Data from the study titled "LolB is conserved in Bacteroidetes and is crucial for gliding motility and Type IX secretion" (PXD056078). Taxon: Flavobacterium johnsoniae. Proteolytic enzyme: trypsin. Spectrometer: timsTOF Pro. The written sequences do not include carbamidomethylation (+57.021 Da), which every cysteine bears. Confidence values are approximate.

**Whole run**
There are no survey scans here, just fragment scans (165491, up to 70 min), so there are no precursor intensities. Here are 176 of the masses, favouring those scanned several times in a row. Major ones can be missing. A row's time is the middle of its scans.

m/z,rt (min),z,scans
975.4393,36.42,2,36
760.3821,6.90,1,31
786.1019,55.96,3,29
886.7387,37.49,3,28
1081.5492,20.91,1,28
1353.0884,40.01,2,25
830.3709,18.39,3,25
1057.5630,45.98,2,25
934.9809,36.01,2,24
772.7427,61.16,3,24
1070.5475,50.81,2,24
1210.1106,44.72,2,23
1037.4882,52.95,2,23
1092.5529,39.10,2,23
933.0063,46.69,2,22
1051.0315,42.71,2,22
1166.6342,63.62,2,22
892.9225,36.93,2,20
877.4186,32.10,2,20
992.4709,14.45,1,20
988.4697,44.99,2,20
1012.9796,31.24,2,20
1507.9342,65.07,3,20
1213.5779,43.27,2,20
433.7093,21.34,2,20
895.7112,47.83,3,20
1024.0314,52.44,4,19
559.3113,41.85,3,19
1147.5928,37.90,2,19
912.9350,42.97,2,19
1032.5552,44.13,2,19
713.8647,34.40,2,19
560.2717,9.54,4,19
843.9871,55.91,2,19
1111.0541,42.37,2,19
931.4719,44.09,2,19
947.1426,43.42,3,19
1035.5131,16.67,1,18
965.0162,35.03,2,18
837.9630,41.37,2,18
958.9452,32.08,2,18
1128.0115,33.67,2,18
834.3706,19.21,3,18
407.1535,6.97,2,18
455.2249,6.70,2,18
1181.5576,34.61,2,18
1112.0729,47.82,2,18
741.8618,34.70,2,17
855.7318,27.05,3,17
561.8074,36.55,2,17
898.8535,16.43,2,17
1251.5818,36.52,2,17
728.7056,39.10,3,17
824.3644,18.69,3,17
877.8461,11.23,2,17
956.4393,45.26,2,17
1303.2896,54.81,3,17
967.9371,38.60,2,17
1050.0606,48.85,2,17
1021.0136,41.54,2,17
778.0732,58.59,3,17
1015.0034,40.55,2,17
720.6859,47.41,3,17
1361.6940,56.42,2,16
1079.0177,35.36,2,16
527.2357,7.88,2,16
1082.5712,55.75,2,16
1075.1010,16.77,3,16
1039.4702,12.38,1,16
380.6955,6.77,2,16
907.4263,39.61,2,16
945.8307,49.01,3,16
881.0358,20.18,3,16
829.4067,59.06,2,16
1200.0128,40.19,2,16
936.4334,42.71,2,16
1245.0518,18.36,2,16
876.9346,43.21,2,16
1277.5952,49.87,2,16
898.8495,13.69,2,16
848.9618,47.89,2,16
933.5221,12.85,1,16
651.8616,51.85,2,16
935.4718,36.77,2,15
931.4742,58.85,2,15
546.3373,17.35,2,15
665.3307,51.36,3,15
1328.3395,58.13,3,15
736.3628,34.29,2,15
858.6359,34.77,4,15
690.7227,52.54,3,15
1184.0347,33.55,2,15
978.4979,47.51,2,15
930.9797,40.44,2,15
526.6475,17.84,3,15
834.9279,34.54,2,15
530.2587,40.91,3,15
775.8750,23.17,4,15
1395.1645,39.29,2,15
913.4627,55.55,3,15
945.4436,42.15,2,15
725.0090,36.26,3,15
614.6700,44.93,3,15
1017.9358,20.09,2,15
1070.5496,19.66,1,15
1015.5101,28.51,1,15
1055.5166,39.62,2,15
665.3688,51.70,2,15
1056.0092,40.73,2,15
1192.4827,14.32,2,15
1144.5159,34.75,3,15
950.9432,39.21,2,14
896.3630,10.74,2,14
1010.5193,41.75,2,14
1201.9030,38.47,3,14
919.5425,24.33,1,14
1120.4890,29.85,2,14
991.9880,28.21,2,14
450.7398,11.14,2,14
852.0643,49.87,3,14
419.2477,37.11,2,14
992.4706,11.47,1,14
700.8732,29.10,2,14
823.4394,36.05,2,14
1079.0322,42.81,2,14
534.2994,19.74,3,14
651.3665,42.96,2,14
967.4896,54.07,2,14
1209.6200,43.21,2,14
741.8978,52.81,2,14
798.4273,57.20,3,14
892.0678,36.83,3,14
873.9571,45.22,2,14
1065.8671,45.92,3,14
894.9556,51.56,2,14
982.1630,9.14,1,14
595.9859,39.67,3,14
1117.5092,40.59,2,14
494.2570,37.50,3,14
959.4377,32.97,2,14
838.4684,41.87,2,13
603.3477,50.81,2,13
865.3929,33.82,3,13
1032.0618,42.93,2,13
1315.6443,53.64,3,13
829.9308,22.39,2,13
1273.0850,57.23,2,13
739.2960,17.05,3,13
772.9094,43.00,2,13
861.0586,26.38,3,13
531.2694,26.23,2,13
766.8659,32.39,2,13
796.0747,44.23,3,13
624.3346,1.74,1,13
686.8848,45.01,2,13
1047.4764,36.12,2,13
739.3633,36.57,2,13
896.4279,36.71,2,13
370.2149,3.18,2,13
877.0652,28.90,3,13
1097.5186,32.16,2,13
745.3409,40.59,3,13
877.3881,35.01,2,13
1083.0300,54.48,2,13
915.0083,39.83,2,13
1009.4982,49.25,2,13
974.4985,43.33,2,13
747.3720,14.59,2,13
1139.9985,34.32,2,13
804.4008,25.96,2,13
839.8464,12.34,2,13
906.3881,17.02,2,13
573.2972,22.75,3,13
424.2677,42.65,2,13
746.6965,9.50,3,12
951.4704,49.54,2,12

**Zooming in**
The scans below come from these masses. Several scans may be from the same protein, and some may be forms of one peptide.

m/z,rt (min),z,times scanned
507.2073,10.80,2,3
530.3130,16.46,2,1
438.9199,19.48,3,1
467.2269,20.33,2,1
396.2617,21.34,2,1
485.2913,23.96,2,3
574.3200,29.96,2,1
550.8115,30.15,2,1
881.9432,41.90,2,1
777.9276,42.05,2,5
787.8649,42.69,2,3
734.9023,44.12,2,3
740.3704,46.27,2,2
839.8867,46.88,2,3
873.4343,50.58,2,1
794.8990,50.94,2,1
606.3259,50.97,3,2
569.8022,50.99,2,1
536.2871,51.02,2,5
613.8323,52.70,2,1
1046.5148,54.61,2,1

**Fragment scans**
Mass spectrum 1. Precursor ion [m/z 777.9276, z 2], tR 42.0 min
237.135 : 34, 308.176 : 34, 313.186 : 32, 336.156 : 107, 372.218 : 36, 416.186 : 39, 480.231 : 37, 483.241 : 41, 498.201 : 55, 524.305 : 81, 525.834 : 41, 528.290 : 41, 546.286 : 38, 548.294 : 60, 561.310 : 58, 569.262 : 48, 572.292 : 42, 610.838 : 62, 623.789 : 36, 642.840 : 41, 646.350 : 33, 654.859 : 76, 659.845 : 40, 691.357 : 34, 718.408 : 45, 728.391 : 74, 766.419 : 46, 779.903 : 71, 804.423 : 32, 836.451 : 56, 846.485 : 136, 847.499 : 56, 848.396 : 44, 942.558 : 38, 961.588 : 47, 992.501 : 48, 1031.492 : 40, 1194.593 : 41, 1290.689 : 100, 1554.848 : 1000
Possible sequences:
  TYAVHFALQYLTK [high]
Source protein: acyl-CoA oxidase (Fjoh_3394, A5FEF7)
Peak annotations: 524.305 y4, 336.156 b3, 572.292 b5, 1194.593 b10

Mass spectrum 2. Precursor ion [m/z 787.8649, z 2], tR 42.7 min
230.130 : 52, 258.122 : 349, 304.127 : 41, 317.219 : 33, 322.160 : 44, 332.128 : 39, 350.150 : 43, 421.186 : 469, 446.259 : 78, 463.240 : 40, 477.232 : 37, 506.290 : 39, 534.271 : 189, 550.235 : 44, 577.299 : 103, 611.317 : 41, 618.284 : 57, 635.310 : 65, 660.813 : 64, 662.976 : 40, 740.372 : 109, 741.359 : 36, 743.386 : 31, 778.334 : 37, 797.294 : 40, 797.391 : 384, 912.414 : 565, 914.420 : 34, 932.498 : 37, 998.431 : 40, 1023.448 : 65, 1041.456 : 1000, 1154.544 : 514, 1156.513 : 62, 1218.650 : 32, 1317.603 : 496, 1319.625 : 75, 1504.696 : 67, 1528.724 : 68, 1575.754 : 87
Possible sequences:
  AWYLEDGYMEAVK [very high]
Source protein: acyl-CoA oxidase (Fjoh_3394, A5FEF7)
Peak annotations: 317.219 y3, 446.259 y4, 577.299 y5, 740.372 y6, 797.391 y7, 912.414 y8, 1041.456 y9, 1154.544 y10, 1317.603 y11, 258.122 b2, 421.186 b3, 534.271 b4, 778.334 b6, 998.431 b8, 1023.448 y9-H2O, 230.130 a2, 332.128 internal MEA, 350.150 internal WY

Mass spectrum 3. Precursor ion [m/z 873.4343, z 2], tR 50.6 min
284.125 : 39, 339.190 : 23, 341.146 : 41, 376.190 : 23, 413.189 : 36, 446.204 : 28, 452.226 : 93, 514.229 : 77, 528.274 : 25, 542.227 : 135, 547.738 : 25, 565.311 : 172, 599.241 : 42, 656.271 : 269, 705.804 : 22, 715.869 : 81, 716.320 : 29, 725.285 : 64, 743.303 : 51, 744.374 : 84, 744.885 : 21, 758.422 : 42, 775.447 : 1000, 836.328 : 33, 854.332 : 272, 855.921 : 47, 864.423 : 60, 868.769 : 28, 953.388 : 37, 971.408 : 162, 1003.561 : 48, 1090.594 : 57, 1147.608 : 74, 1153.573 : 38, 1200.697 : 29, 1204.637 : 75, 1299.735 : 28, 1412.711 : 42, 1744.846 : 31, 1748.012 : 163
Possible sequences:
  (pyro)-QFGPEGGSEVPILNYR [very high]
Source protein: acyl-CoA oxidase (Fjoh_3394, A5FEF7)
Peak annotations: 452.226 y3, 565.311 y4, 775.447 y6, 1003.561 y8, 1090.594 y9, 1147.608 y10, 1204.637 y11, 715.869 y13++, 744.374 y14++, 542.227 b5, 599.241 b6, 656.271 b7, 743.303 b8, 971.408 b10, 758.422 y6-NH3, 1412.711 y13-H2O, 725.285 b8-H2O, 854.332 b9-H2O, 514.229 a5, 864.423 p-H2O++, 284.125 internal GPE, 341.146 internal GPEG

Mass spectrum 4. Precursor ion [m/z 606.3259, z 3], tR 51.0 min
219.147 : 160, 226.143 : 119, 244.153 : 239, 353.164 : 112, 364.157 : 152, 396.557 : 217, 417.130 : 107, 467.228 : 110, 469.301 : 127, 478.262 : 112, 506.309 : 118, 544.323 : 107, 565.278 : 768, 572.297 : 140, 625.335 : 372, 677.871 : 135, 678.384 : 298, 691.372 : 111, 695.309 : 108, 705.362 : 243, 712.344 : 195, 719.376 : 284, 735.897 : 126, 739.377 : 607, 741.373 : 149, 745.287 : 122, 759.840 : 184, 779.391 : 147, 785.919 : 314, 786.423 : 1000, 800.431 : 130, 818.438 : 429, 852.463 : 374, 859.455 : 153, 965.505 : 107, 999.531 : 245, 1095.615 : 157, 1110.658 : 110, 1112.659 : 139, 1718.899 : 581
Possible sequences:
  VFTDKNIFLNFSFPK [very high]
Source protein: DUF983 domain-containing protein (SAMN05444388_101178, A0A1M6RKD0)
Peak annotations: 478.262 y4, 625.335 y5, 739.377 y6, 852.463 y7, 999.531 y8, 677.871 y11++, 785.919 y13++, 859.455 y14++, 705.362 b6, 818.438 b7, 965.505 b8, 800.431 b7-H2O, 219.147 a2

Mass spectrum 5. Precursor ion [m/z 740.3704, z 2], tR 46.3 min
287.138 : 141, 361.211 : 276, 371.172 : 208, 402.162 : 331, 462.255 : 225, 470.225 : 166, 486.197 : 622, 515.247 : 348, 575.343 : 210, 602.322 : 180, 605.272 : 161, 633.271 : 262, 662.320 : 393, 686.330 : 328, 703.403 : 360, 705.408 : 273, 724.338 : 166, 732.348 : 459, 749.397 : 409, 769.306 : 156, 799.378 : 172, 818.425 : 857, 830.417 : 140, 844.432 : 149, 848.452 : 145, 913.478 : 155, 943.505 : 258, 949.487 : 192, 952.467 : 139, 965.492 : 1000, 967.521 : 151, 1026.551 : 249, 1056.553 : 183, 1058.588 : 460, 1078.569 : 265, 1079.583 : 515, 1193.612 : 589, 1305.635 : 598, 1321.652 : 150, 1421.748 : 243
Possible sequences:
  SAQDLFDQLTDVK [very high]
Source protein: SRPBCC family protein (SAMN05444388_105350, A0A1M5PF47)
Peak annotations: 361.211 y3, 462.255 y4, 575.343 y5, 703.403 y6, 818.425 y7, 965.492 y8, 1078.569 y9, 1193.612 y10, 1321.652 y11, 287.138 b3, 402.162 b4, 515.247 b5, 662.320 b6

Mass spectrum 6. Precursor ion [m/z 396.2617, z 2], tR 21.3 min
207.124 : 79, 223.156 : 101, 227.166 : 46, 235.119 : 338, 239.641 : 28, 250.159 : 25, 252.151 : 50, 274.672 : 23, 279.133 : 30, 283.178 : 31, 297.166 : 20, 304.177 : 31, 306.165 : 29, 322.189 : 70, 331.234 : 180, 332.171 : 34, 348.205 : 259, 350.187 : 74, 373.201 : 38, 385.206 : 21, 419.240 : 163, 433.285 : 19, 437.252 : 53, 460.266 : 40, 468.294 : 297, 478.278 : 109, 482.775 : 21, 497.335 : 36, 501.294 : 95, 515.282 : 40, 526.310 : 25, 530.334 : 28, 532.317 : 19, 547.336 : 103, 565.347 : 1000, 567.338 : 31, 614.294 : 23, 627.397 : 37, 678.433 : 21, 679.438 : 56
Possible sequences:
  LLPHLAK [very high]
Source protein: acyl-CoA oxidase (Fjoh_3394, A5FEF7)
Peak annotations: 331.234 y3, 468.294 y4, 565.347 y5, 283.178 y5++, 678.433 y6, 627.397 b6-H2O, 207.124 internal PH-CO, 235.119 internal PH, 322.189 internal HLA, 348.205 internal LPH, 419.240 internal PHLA

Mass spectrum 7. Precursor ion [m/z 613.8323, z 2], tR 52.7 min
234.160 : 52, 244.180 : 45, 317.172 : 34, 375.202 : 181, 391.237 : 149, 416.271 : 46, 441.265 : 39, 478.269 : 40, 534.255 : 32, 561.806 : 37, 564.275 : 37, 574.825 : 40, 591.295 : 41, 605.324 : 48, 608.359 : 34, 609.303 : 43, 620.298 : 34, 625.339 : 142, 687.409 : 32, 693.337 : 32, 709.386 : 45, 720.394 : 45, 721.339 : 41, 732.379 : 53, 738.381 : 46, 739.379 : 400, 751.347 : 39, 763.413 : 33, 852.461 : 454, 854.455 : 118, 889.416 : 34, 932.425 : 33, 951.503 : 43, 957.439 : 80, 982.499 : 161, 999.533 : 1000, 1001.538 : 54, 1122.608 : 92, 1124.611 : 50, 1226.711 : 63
Relative to scan 4, the neutral mass is about 590.31 Da lighter. Shared peaks include scan 4's y4, y5, y6, y7 and y8. Shifted by that mass: that scan's b8 to 375.202 (b3 here).
Possible sequences:
  NIFLNFSFPK [very high]
Source protein: DUF983 domain-containing protein (SAMN05444388_101178, A0A1M6RKD0)
Peak annotations: 391.237 y3, 478.269 y4, 625.339 y5, 739.379 y6, 852.461 y7, 999.533 y8, 375.202 b3, 982.499 y8-NH3, 732.379 b6-NH3, 605.324 p-NH3++

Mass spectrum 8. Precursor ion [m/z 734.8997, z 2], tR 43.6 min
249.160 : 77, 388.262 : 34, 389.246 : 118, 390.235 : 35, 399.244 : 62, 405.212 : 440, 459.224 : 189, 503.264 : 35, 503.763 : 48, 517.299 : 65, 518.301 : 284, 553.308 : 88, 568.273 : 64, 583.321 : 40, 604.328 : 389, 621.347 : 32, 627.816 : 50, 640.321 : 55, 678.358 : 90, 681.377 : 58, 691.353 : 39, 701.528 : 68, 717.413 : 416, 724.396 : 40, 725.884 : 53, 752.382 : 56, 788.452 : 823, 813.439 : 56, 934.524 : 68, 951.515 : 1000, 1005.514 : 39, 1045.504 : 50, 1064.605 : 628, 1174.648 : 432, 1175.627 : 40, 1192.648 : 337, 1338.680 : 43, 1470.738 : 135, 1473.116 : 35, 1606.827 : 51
Possible sequences:
  LYQLYALSQIEK [high]
Source protein: acyl-CoA oxidase (Fjoh_3394, A5FEF7)
Peak annotations: 389.246 y3, 517.299 y4, 604.328 y5, 717.413 y6, 788.452 y7, 951.515 y8, 1064.605 y9, 1192.648 y10, 678.358 y11++, 405.212 b3, 518.301 b4, 1174.648 y10-H2O, 1338.680 y11-NH3, 1175.627 b10-H2O, 249.160 a2, 568.273 internal YQLY

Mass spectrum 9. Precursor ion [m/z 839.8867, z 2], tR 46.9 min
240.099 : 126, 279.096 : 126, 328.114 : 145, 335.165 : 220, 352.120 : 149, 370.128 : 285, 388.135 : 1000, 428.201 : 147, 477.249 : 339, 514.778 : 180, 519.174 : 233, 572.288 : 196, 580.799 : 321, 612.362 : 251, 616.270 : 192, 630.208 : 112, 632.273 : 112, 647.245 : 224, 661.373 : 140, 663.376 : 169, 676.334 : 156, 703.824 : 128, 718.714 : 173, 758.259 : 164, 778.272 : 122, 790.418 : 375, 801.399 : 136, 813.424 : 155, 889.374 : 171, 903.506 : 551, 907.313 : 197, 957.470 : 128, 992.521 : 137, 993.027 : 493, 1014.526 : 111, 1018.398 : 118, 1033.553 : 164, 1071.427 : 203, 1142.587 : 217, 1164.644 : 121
Possible sequences:
  EEEMQEIEALAAGMK [very high]
Source protein: acyl-CoA oxidase (Fjoh_3394, A5FEF7)
Peak annotations: 477.249 y5, 661.373 y7, 790.418 y8, 903.506 y9, 580.799 y11++, 388.135 b3, 519.174 b4, 647.245 b5, 889.374 b7, 1018.398 b8, 1014.526 y10-H2O, 1142.587 y11-H2O, 572.288 y11-NH3++, 370.128 b3-H2O, 630.208 b5-NH3, 758.259 b6-H2O, 1071.427 b9-H2O

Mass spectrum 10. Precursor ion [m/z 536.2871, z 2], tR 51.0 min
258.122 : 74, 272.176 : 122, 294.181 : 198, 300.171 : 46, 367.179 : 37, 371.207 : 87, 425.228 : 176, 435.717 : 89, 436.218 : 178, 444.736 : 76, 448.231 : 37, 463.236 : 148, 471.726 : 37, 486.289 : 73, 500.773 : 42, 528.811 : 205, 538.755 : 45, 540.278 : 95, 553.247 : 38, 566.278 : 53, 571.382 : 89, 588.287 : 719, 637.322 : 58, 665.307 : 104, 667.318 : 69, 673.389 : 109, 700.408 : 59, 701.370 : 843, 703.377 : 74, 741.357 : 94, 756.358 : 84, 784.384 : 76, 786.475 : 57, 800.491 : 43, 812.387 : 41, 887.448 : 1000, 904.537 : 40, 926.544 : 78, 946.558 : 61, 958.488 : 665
Possible sequences:
  LAWIYMFK [very high]
Source protein: DUF983 domain-containing protein (SAMN05444388_101178, A0A1M6RKD0)
Peak annotations: 294.181 y2, 425.228 y3, 588.287 y4, 701.370 y5, 887.448 y6, 958.488 y7, 371.207 b3, 435.717 y6-NH3++, 258.122 internal AW, 272.176 internal WI-CO, 300.171 internal WI, 463.236 internal WIY

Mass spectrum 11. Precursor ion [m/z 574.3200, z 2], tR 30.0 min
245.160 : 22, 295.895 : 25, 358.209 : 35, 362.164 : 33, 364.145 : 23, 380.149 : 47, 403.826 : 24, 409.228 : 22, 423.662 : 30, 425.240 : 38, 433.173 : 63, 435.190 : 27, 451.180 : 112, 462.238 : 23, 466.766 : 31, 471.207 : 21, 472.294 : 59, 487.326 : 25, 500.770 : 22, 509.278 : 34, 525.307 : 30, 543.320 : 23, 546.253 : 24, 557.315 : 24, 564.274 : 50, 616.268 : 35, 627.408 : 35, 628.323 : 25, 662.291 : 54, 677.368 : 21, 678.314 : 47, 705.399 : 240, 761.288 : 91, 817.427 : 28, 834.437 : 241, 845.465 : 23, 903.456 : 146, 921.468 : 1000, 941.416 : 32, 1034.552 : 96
Possible sequences:
  ILSEYALNPK [very high]
Source protein: Glycosyltransferase involved in cell wall bisynthesis (SAMN05444388_103304, A0A1M5L2D3)
Peak annotations: 358.209 y3, 705.399 y6, 834.437 y7, 921.468 y8, 1034.552 y9, 525.307 y5-NH3, 903.456 y8-H2O, 425.240 b4-H2O, 380.149 internal SEY, 451.180 internal SEYA, 462.238 internal YALN

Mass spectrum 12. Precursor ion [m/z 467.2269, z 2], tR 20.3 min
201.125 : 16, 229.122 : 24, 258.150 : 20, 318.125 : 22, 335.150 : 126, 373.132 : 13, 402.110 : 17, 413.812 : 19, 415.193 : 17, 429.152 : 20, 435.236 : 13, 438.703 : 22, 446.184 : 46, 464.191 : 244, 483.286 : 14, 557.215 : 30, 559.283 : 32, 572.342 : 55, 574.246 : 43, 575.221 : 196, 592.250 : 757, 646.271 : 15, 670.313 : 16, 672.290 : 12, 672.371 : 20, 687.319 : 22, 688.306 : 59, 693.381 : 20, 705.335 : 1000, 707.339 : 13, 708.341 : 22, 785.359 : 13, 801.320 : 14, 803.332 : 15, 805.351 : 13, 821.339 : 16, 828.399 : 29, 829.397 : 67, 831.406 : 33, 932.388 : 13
Possible sequences:
  DILQECR [very high]
Source protein: acyl-CoA oxidase (Fjoh_3394, A5FEF7)
Peak annotations: 335.150 y2, 464.191 y3, 592.250 y4, 705.335 y5, 229.122 b2, 318.125 y2-NH3, 446.184 y3-H2O, 574.246 y4-H2O, 575.221 y4-NH3, 687.319 y5-H2O, 688.306 y5-NH3, 201.125 a2

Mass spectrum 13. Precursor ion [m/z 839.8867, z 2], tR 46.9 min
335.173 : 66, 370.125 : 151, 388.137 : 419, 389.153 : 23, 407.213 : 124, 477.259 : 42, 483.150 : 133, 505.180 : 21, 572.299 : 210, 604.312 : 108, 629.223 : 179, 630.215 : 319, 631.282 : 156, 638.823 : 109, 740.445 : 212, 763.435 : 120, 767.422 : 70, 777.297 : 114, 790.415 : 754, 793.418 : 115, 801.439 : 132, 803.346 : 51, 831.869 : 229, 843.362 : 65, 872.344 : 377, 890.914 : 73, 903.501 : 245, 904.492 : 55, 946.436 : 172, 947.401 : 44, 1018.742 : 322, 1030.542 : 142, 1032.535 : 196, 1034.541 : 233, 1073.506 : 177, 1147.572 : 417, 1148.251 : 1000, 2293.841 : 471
The same precursor as scan 9 and at about the same time. Recurring here: scan 9's b3, y8 and y9.
Possible sequences:
  EEEMQEIEALAAGMK [high]
Source protein: acyl-CoA oxidase (Fjoh_3394, A5FEF7)
Peak annotations: 335.173 y3, 790.415 y8, 903.501 y9, 1032.535 y10, 388.137 b3, 572.299 y11-NH3++, 370.125 b3-H2O, 629.223 b5-H2O, 630.215 b5-NH3, 872.344 b7-NH3, 389.153 internal EMQ

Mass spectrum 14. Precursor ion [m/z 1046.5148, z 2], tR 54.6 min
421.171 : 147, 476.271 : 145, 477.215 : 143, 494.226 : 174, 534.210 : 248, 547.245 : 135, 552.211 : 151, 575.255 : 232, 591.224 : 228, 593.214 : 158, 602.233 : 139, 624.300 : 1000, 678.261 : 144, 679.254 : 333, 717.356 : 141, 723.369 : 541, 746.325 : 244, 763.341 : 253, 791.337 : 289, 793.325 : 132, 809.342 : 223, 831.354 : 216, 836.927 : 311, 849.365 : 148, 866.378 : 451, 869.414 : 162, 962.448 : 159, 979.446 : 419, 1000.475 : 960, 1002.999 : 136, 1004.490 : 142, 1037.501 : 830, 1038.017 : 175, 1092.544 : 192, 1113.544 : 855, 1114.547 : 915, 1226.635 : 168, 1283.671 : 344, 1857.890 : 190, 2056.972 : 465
Possible sequences:
  SFGEMGSLGIINYVYENAK [very high]
Source protein: acyl-CoA oxidase (Fjoh_3394, A5FEF7)
Peak annotations: 624.300 y5, 723.369 y6, 1000.475 y8, 1113.544 y9, 1226.635 y10, 1283.671 y11, 1857.890 y17, 1002.999 y18++, 421.171 b4, 552.211 b5, 809.342 b8, 866.378 b9, 979.446 b10, 1092.544 b11, 869.414 y7-NH3, 534.210 b5-H2O, 591.224 b6-H2O, 678.261 b7-H2O, 791.337 b8-H2O, 1037.501 p-H2O++, 1114.547 y9 M+1

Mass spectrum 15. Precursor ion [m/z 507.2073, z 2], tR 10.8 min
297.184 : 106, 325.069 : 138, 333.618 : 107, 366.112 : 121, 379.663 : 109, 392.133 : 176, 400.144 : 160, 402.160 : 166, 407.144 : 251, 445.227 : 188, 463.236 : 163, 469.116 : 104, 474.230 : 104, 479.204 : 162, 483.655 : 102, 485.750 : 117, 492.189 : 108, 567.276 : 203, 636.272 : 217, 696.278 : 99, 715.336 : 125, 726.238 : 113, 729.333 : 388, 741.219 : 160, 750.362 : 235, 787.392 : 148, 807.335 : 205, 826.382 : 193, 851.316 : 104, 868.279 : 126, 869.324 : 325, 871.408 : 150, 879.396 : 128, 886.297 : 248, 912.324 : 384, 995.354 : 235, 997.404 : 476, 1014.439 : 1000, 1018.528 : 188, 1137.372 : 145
Possible sequences: no confident match

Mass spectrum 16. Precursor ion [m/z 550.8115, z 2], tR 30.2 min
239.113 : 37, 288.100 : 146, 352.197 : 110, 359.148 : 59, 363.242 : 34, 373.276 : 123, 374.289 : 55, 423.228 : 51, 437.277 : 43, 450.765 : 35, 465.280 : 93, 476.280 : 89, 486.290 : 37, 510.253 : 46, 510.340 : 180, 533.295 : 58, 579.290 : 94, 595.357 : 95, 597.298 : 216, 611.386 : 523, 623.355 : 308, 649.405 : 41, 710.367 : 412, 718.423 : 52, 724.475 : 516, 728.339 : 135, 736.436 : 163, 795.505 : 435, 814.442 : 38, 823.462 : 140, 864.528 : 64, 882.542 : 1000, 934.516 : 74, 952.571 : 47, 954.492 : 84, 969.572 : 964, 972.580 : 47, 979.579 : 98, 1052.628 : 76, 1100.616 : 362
Possible sequences:
  MSSALTHILK [very high]
Source protein: DUF983 domain-containing protein (SAMN05444388_101178, A0A1M6RKD0)
Peak annotations: 373.276 y3, 510.340 y4, 611.386 y5, 724.475 y6, 795.505 y7, 882.542 y8, 969.572 y9, 728.339 b7, 864.528 y8-H2O, 476.280 y9-H2O++, 288.100 b3-H2O, 1100.616 p, 239.113 internal TH, 352.197 internal LTH, 465.280 internal LTHI

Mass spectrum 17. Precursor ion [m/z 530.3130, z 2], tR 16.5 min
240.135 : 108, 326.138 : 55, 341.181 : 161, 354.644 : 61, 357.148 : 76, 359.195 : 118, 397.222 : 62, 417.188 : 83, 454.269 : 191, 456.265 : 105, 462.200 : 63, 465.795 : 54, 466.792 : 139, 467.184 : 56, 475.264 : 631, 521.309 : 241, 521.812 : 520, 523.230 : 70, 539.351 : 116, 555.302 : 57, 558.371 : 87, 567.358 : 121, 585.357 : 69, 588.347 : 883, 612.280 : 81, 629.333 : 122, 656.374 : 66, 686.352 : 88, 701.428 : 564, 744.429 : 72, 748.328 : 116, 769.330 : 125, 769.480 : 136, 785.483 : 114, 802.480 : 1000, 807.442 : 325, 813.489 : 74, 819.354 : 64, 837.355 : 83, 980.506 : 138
Possible sequences:
  EKTILASAAR [very high]
Source protein: acyl-CoA oxidase (Fjoh_3394, A5FEF7)
Peak annotations: 475.264 y5, 588.347 y6, 701.428 y7, 802.480 y8, 465.795 y9++, 359.195 b3, 585.357 b5, 240.135 b2-H2O, 341.181 b3-H2O, 454.269 b4-H2O, 567.358 b5-H2O, 521.309 p-H2O++

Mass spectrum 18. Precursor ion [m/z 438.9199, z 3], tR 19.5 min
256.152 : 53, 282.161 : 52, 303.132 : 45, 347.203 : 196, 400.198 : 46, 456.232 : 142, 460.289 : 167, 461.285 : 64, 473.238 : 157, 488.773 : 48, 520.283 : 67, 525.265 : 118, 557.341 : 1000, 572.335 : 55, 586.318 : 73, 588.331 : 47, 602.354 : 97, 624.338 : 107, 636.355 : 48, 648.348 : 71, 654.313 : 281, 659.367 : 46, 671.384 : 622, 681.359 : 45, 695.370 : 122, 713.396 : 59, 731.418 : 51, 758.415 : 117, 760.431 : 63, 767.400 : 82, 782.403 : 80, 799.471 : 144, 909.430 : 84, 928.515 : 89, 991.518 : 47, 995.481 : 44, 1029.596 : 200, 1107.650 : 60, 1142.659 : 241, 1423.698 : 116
Possible sequences:
  TAITEKNPIATR [very high]
Source protein: acyl-CoA oxidase (Fjoh_3394, A5FEF7)
Peak annotations: 347.203 y3, 460.289 y4, 557.341 y5, 671.384 y6, 799.471 y7, 928.515 y8, 1142.659 y10, 758.415 b7, 520.283 b10++, 473.238 internal TEKN

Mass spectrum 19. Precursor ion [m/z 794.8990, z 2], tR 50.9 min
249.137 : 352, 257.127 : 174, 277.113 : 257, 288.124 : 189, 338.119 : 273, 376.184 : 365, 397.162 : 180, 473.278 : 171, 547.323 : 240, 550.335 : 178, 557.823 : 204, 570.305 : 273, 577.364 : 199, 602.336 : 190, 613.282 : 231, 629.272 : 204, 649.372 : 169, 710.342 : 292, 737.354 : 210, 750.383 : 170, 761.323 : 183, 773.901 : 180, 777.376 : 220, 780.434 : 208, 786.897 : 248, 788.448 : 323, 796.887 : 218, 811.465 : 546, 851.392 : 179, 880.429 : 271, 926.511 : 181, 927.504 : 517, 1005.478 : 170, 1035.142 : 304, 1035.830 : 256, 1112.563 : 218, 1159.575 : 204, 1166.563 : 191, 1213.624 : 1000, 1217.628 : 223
Possible sequences:
  FEVTGEDSFIFGLK [high]
Source protein: SRPBCC family protein (SAMN05444388_105350, A0A1M5PF47)
Peak annotations: 577.364 y5, 811.465 y7, 926.511 y8, 1112.563 y10, 1213.624 y11, 277.113 b2, 376.184 b3

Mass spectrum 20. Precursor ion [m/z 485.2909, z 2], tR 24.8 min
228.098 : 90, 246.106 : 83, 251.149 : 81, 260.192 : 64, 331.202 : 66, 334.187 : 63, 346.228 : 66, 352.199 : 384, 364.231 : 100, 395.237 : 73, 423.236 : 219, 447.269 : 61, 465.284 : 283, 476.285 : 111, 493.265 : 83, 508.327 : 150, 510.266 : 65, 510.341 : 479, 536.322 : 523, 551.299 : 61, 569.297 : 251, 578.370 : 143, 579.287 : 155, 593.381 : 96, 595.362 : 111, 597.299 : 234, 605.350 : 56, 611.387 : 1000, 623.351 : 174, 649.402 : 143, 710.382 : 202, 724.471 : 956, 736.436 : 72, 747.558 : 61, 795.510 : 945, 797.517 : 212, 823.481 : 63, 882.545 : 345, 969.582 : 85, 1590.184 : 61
Against scan 16, this peptide measures about 131.04 Da lighter. Shared peaks include that scan's y4, y5, y6, y7 and y8. Moved by the same mass: scan 16's b7 to 597.299 (b6 here).
Possible sequences:
  SSALTHILK [very high]
Source protein: DUF983 domain-containing protein (SAMN05444388_101178, A0A1M6RKD0)
Peak annotations: 260.192 y2, 510.341 y4, 611.387 y5, 724.471 y6, 795.510 y7, 882.545 y8, 246.106 b3, 597.299 b6, 710.382 b7, 593.381 y5-H2O, 228.098 b3-H2O, 579.287 b6-H2O, 476.285 p-H2O++, 251.149 internal HI, 334.187 internal LTH-H2O, 352.199 internal LTH, 364.231 internal HIL, 423.236 internal ALTH, 465.284 internal LTHI

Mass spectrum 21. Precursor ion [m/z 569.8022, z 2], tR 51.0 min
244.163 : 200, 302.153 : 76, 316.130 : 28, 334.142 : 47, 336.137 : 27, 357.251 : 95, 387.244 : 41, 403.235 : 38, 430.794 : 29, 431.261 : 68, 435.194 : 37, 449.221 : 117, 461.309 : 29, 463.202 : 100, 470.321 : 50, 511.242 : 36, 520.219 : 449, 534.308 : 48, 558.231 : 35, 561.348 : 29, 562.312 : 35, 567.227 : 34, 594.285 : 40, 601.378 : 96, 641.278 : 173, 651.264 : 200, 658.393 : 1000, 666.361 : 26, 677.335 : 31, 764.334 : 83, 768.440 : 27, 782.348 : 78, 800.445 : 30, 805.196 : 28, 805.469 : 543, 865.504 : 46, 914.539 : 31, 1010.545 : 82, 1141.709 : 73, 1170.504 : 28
Possible sequences: none found

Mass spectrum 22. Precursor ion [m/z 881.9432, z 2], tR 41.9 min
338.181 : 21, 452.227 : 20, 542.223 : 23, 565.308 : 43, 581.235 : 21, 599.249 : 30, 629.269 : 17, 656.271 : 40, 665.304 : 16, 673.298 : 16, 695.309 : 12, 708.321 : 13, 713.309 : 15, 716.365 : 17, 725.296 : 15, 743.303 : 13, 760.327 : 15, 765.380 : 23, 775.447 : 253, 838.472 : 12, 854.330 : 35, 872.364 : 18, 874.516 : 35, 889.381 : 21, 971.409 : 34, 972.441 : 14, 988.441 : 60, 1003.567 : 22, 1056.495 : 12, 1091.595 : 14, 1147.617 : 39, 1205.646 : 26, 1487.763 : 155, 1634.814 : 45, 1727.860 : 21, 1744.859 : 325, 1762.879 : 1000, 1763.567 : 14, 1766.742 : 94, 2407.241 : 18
Compared with scan 3, this peptide measures about 17.02 Da heavier. Shared peaks include scan 3's y3, y4, y6, y8 and y10. Shifted by that mass: that scan's b7 to 673.298, b8 to 760.327, b10 to 988.441.
Possible sequences:
  QFGPEGGSEVPILNYR [very high]
Source protein: acyl-CoA oxidase (Fjoh_3394, A5FEF7)
Peak annotations: 338.181 y2, 452.227 y3, 565.308 y4, 775.447 y6, 874.516 y7, 1003.567 y8, 1147.617 y10, 1487.763 y14, 1634.814 y15, 673.298 b7, 760.327 b8, 889.381 b9, 988.441 b10, 542.223 b5-NH3, 599.249 b6-NH3, 656.271 b7-NH3, 743.303 b8-NH3, 971.409 b10-NH3, 1762.879 p

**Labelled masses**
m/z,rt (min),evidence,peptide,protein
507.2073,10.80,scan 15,unknown,-
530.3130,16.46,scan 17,EKTILASAAR,acyl-CoA oxidase (A5FEF7)
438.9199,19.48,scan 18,TAITEKNPIATR,acyl-CoA oxidase (A5FEF7)
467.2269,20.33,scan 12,DILQECR,acyl-CoA oxidase (A5FEF7)
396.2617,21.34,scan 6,LLPHLAK,acyl-CoA oxidase (A5FEF7)
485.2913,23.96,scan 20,SSALTHILK,DUF983 domain-containing protein (A0A1M6RKD0)
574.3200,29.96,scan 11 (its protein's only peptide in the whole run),ILSEYALNPK,Glycosyltransferase involved in cell wall bisynthesis (A0A1M5L2D3) (rests on one peptide)
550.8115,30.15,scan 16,MSSALTHILK,DUF983 domain-containing protein (A0A1M6RKD0)
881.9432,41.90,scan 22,QFGPEGGSEVPILNYR,acyl-CoA oxidase (A5FEF7)
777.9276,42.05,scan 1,TYAVHFALQYLTK,acyl-CoA oxidase (A5FEF7)
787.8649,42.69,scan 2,AWYLEDGYMEAVK,acyl-CoA oxidase (A5FEF7)
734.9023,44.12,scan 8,LYQLYALSQIEK,acyl-CoA oxidase (A5FEF7)
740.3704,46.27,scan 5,SAQDLFDQLTDVK,SRPBCC family protein (A0A1M5PF47)
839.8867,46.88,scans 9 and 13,EEEMQEIEALAAGMK,acyl-CoA oxidase (A5FEF7)
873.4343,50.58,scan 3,(pyro)-QFGPEGGSEVPILNYR,acyl-CoA oxidase (A5FEF7)
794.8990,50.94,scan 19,FEVTGEDSFIFGLK,SRPBCC family protein (A0A1M5PF47)
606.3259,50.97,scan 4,VFTDKNIFLNFSFPK,DUF983 domain-containing protein (A0A1M6RKD0)
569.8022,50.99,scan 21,unknown,-
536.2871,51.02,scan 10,LAWIYMFK,DUF983 domain-containing protein (A0A1M6RKD0)
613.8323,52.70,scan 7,NIFLNFSFPK,DUF983 domain-containing protein (A0A1M6RKD0)
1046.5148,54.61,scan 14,SFGEMGSLGIINYVYENAK,acyl-CoA oxidase (A5FEF7)

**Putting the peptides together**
- Scans 1, 2, 3, 6, 8, 9, 12, 13, 14, 17, 18 and 22: 10 peptides of acyl-CoA oxidase (Fjoh_3394, A5FEF7). These scans cover residues 444-459, 465-484, 491-505, 514-520, 569-599, 620-629, 687-698 and 701-713 of its 752 residues.
- Scans 4, 7, 10, 16 and 20: 5 peptides of DUF983 domain-containing protein (SAMN05444388_101178, A0A1M6RKD0). These scans cover residues 1-10, 21-35 and 109-116 of its 120 residues.
- Scans 5 and 19: 2 peptides of SRPBCC family protein (SAMN05444388_105350, A0A1M5PF47). These scans cover residues 13-25 and 38-51 of its 130 residues.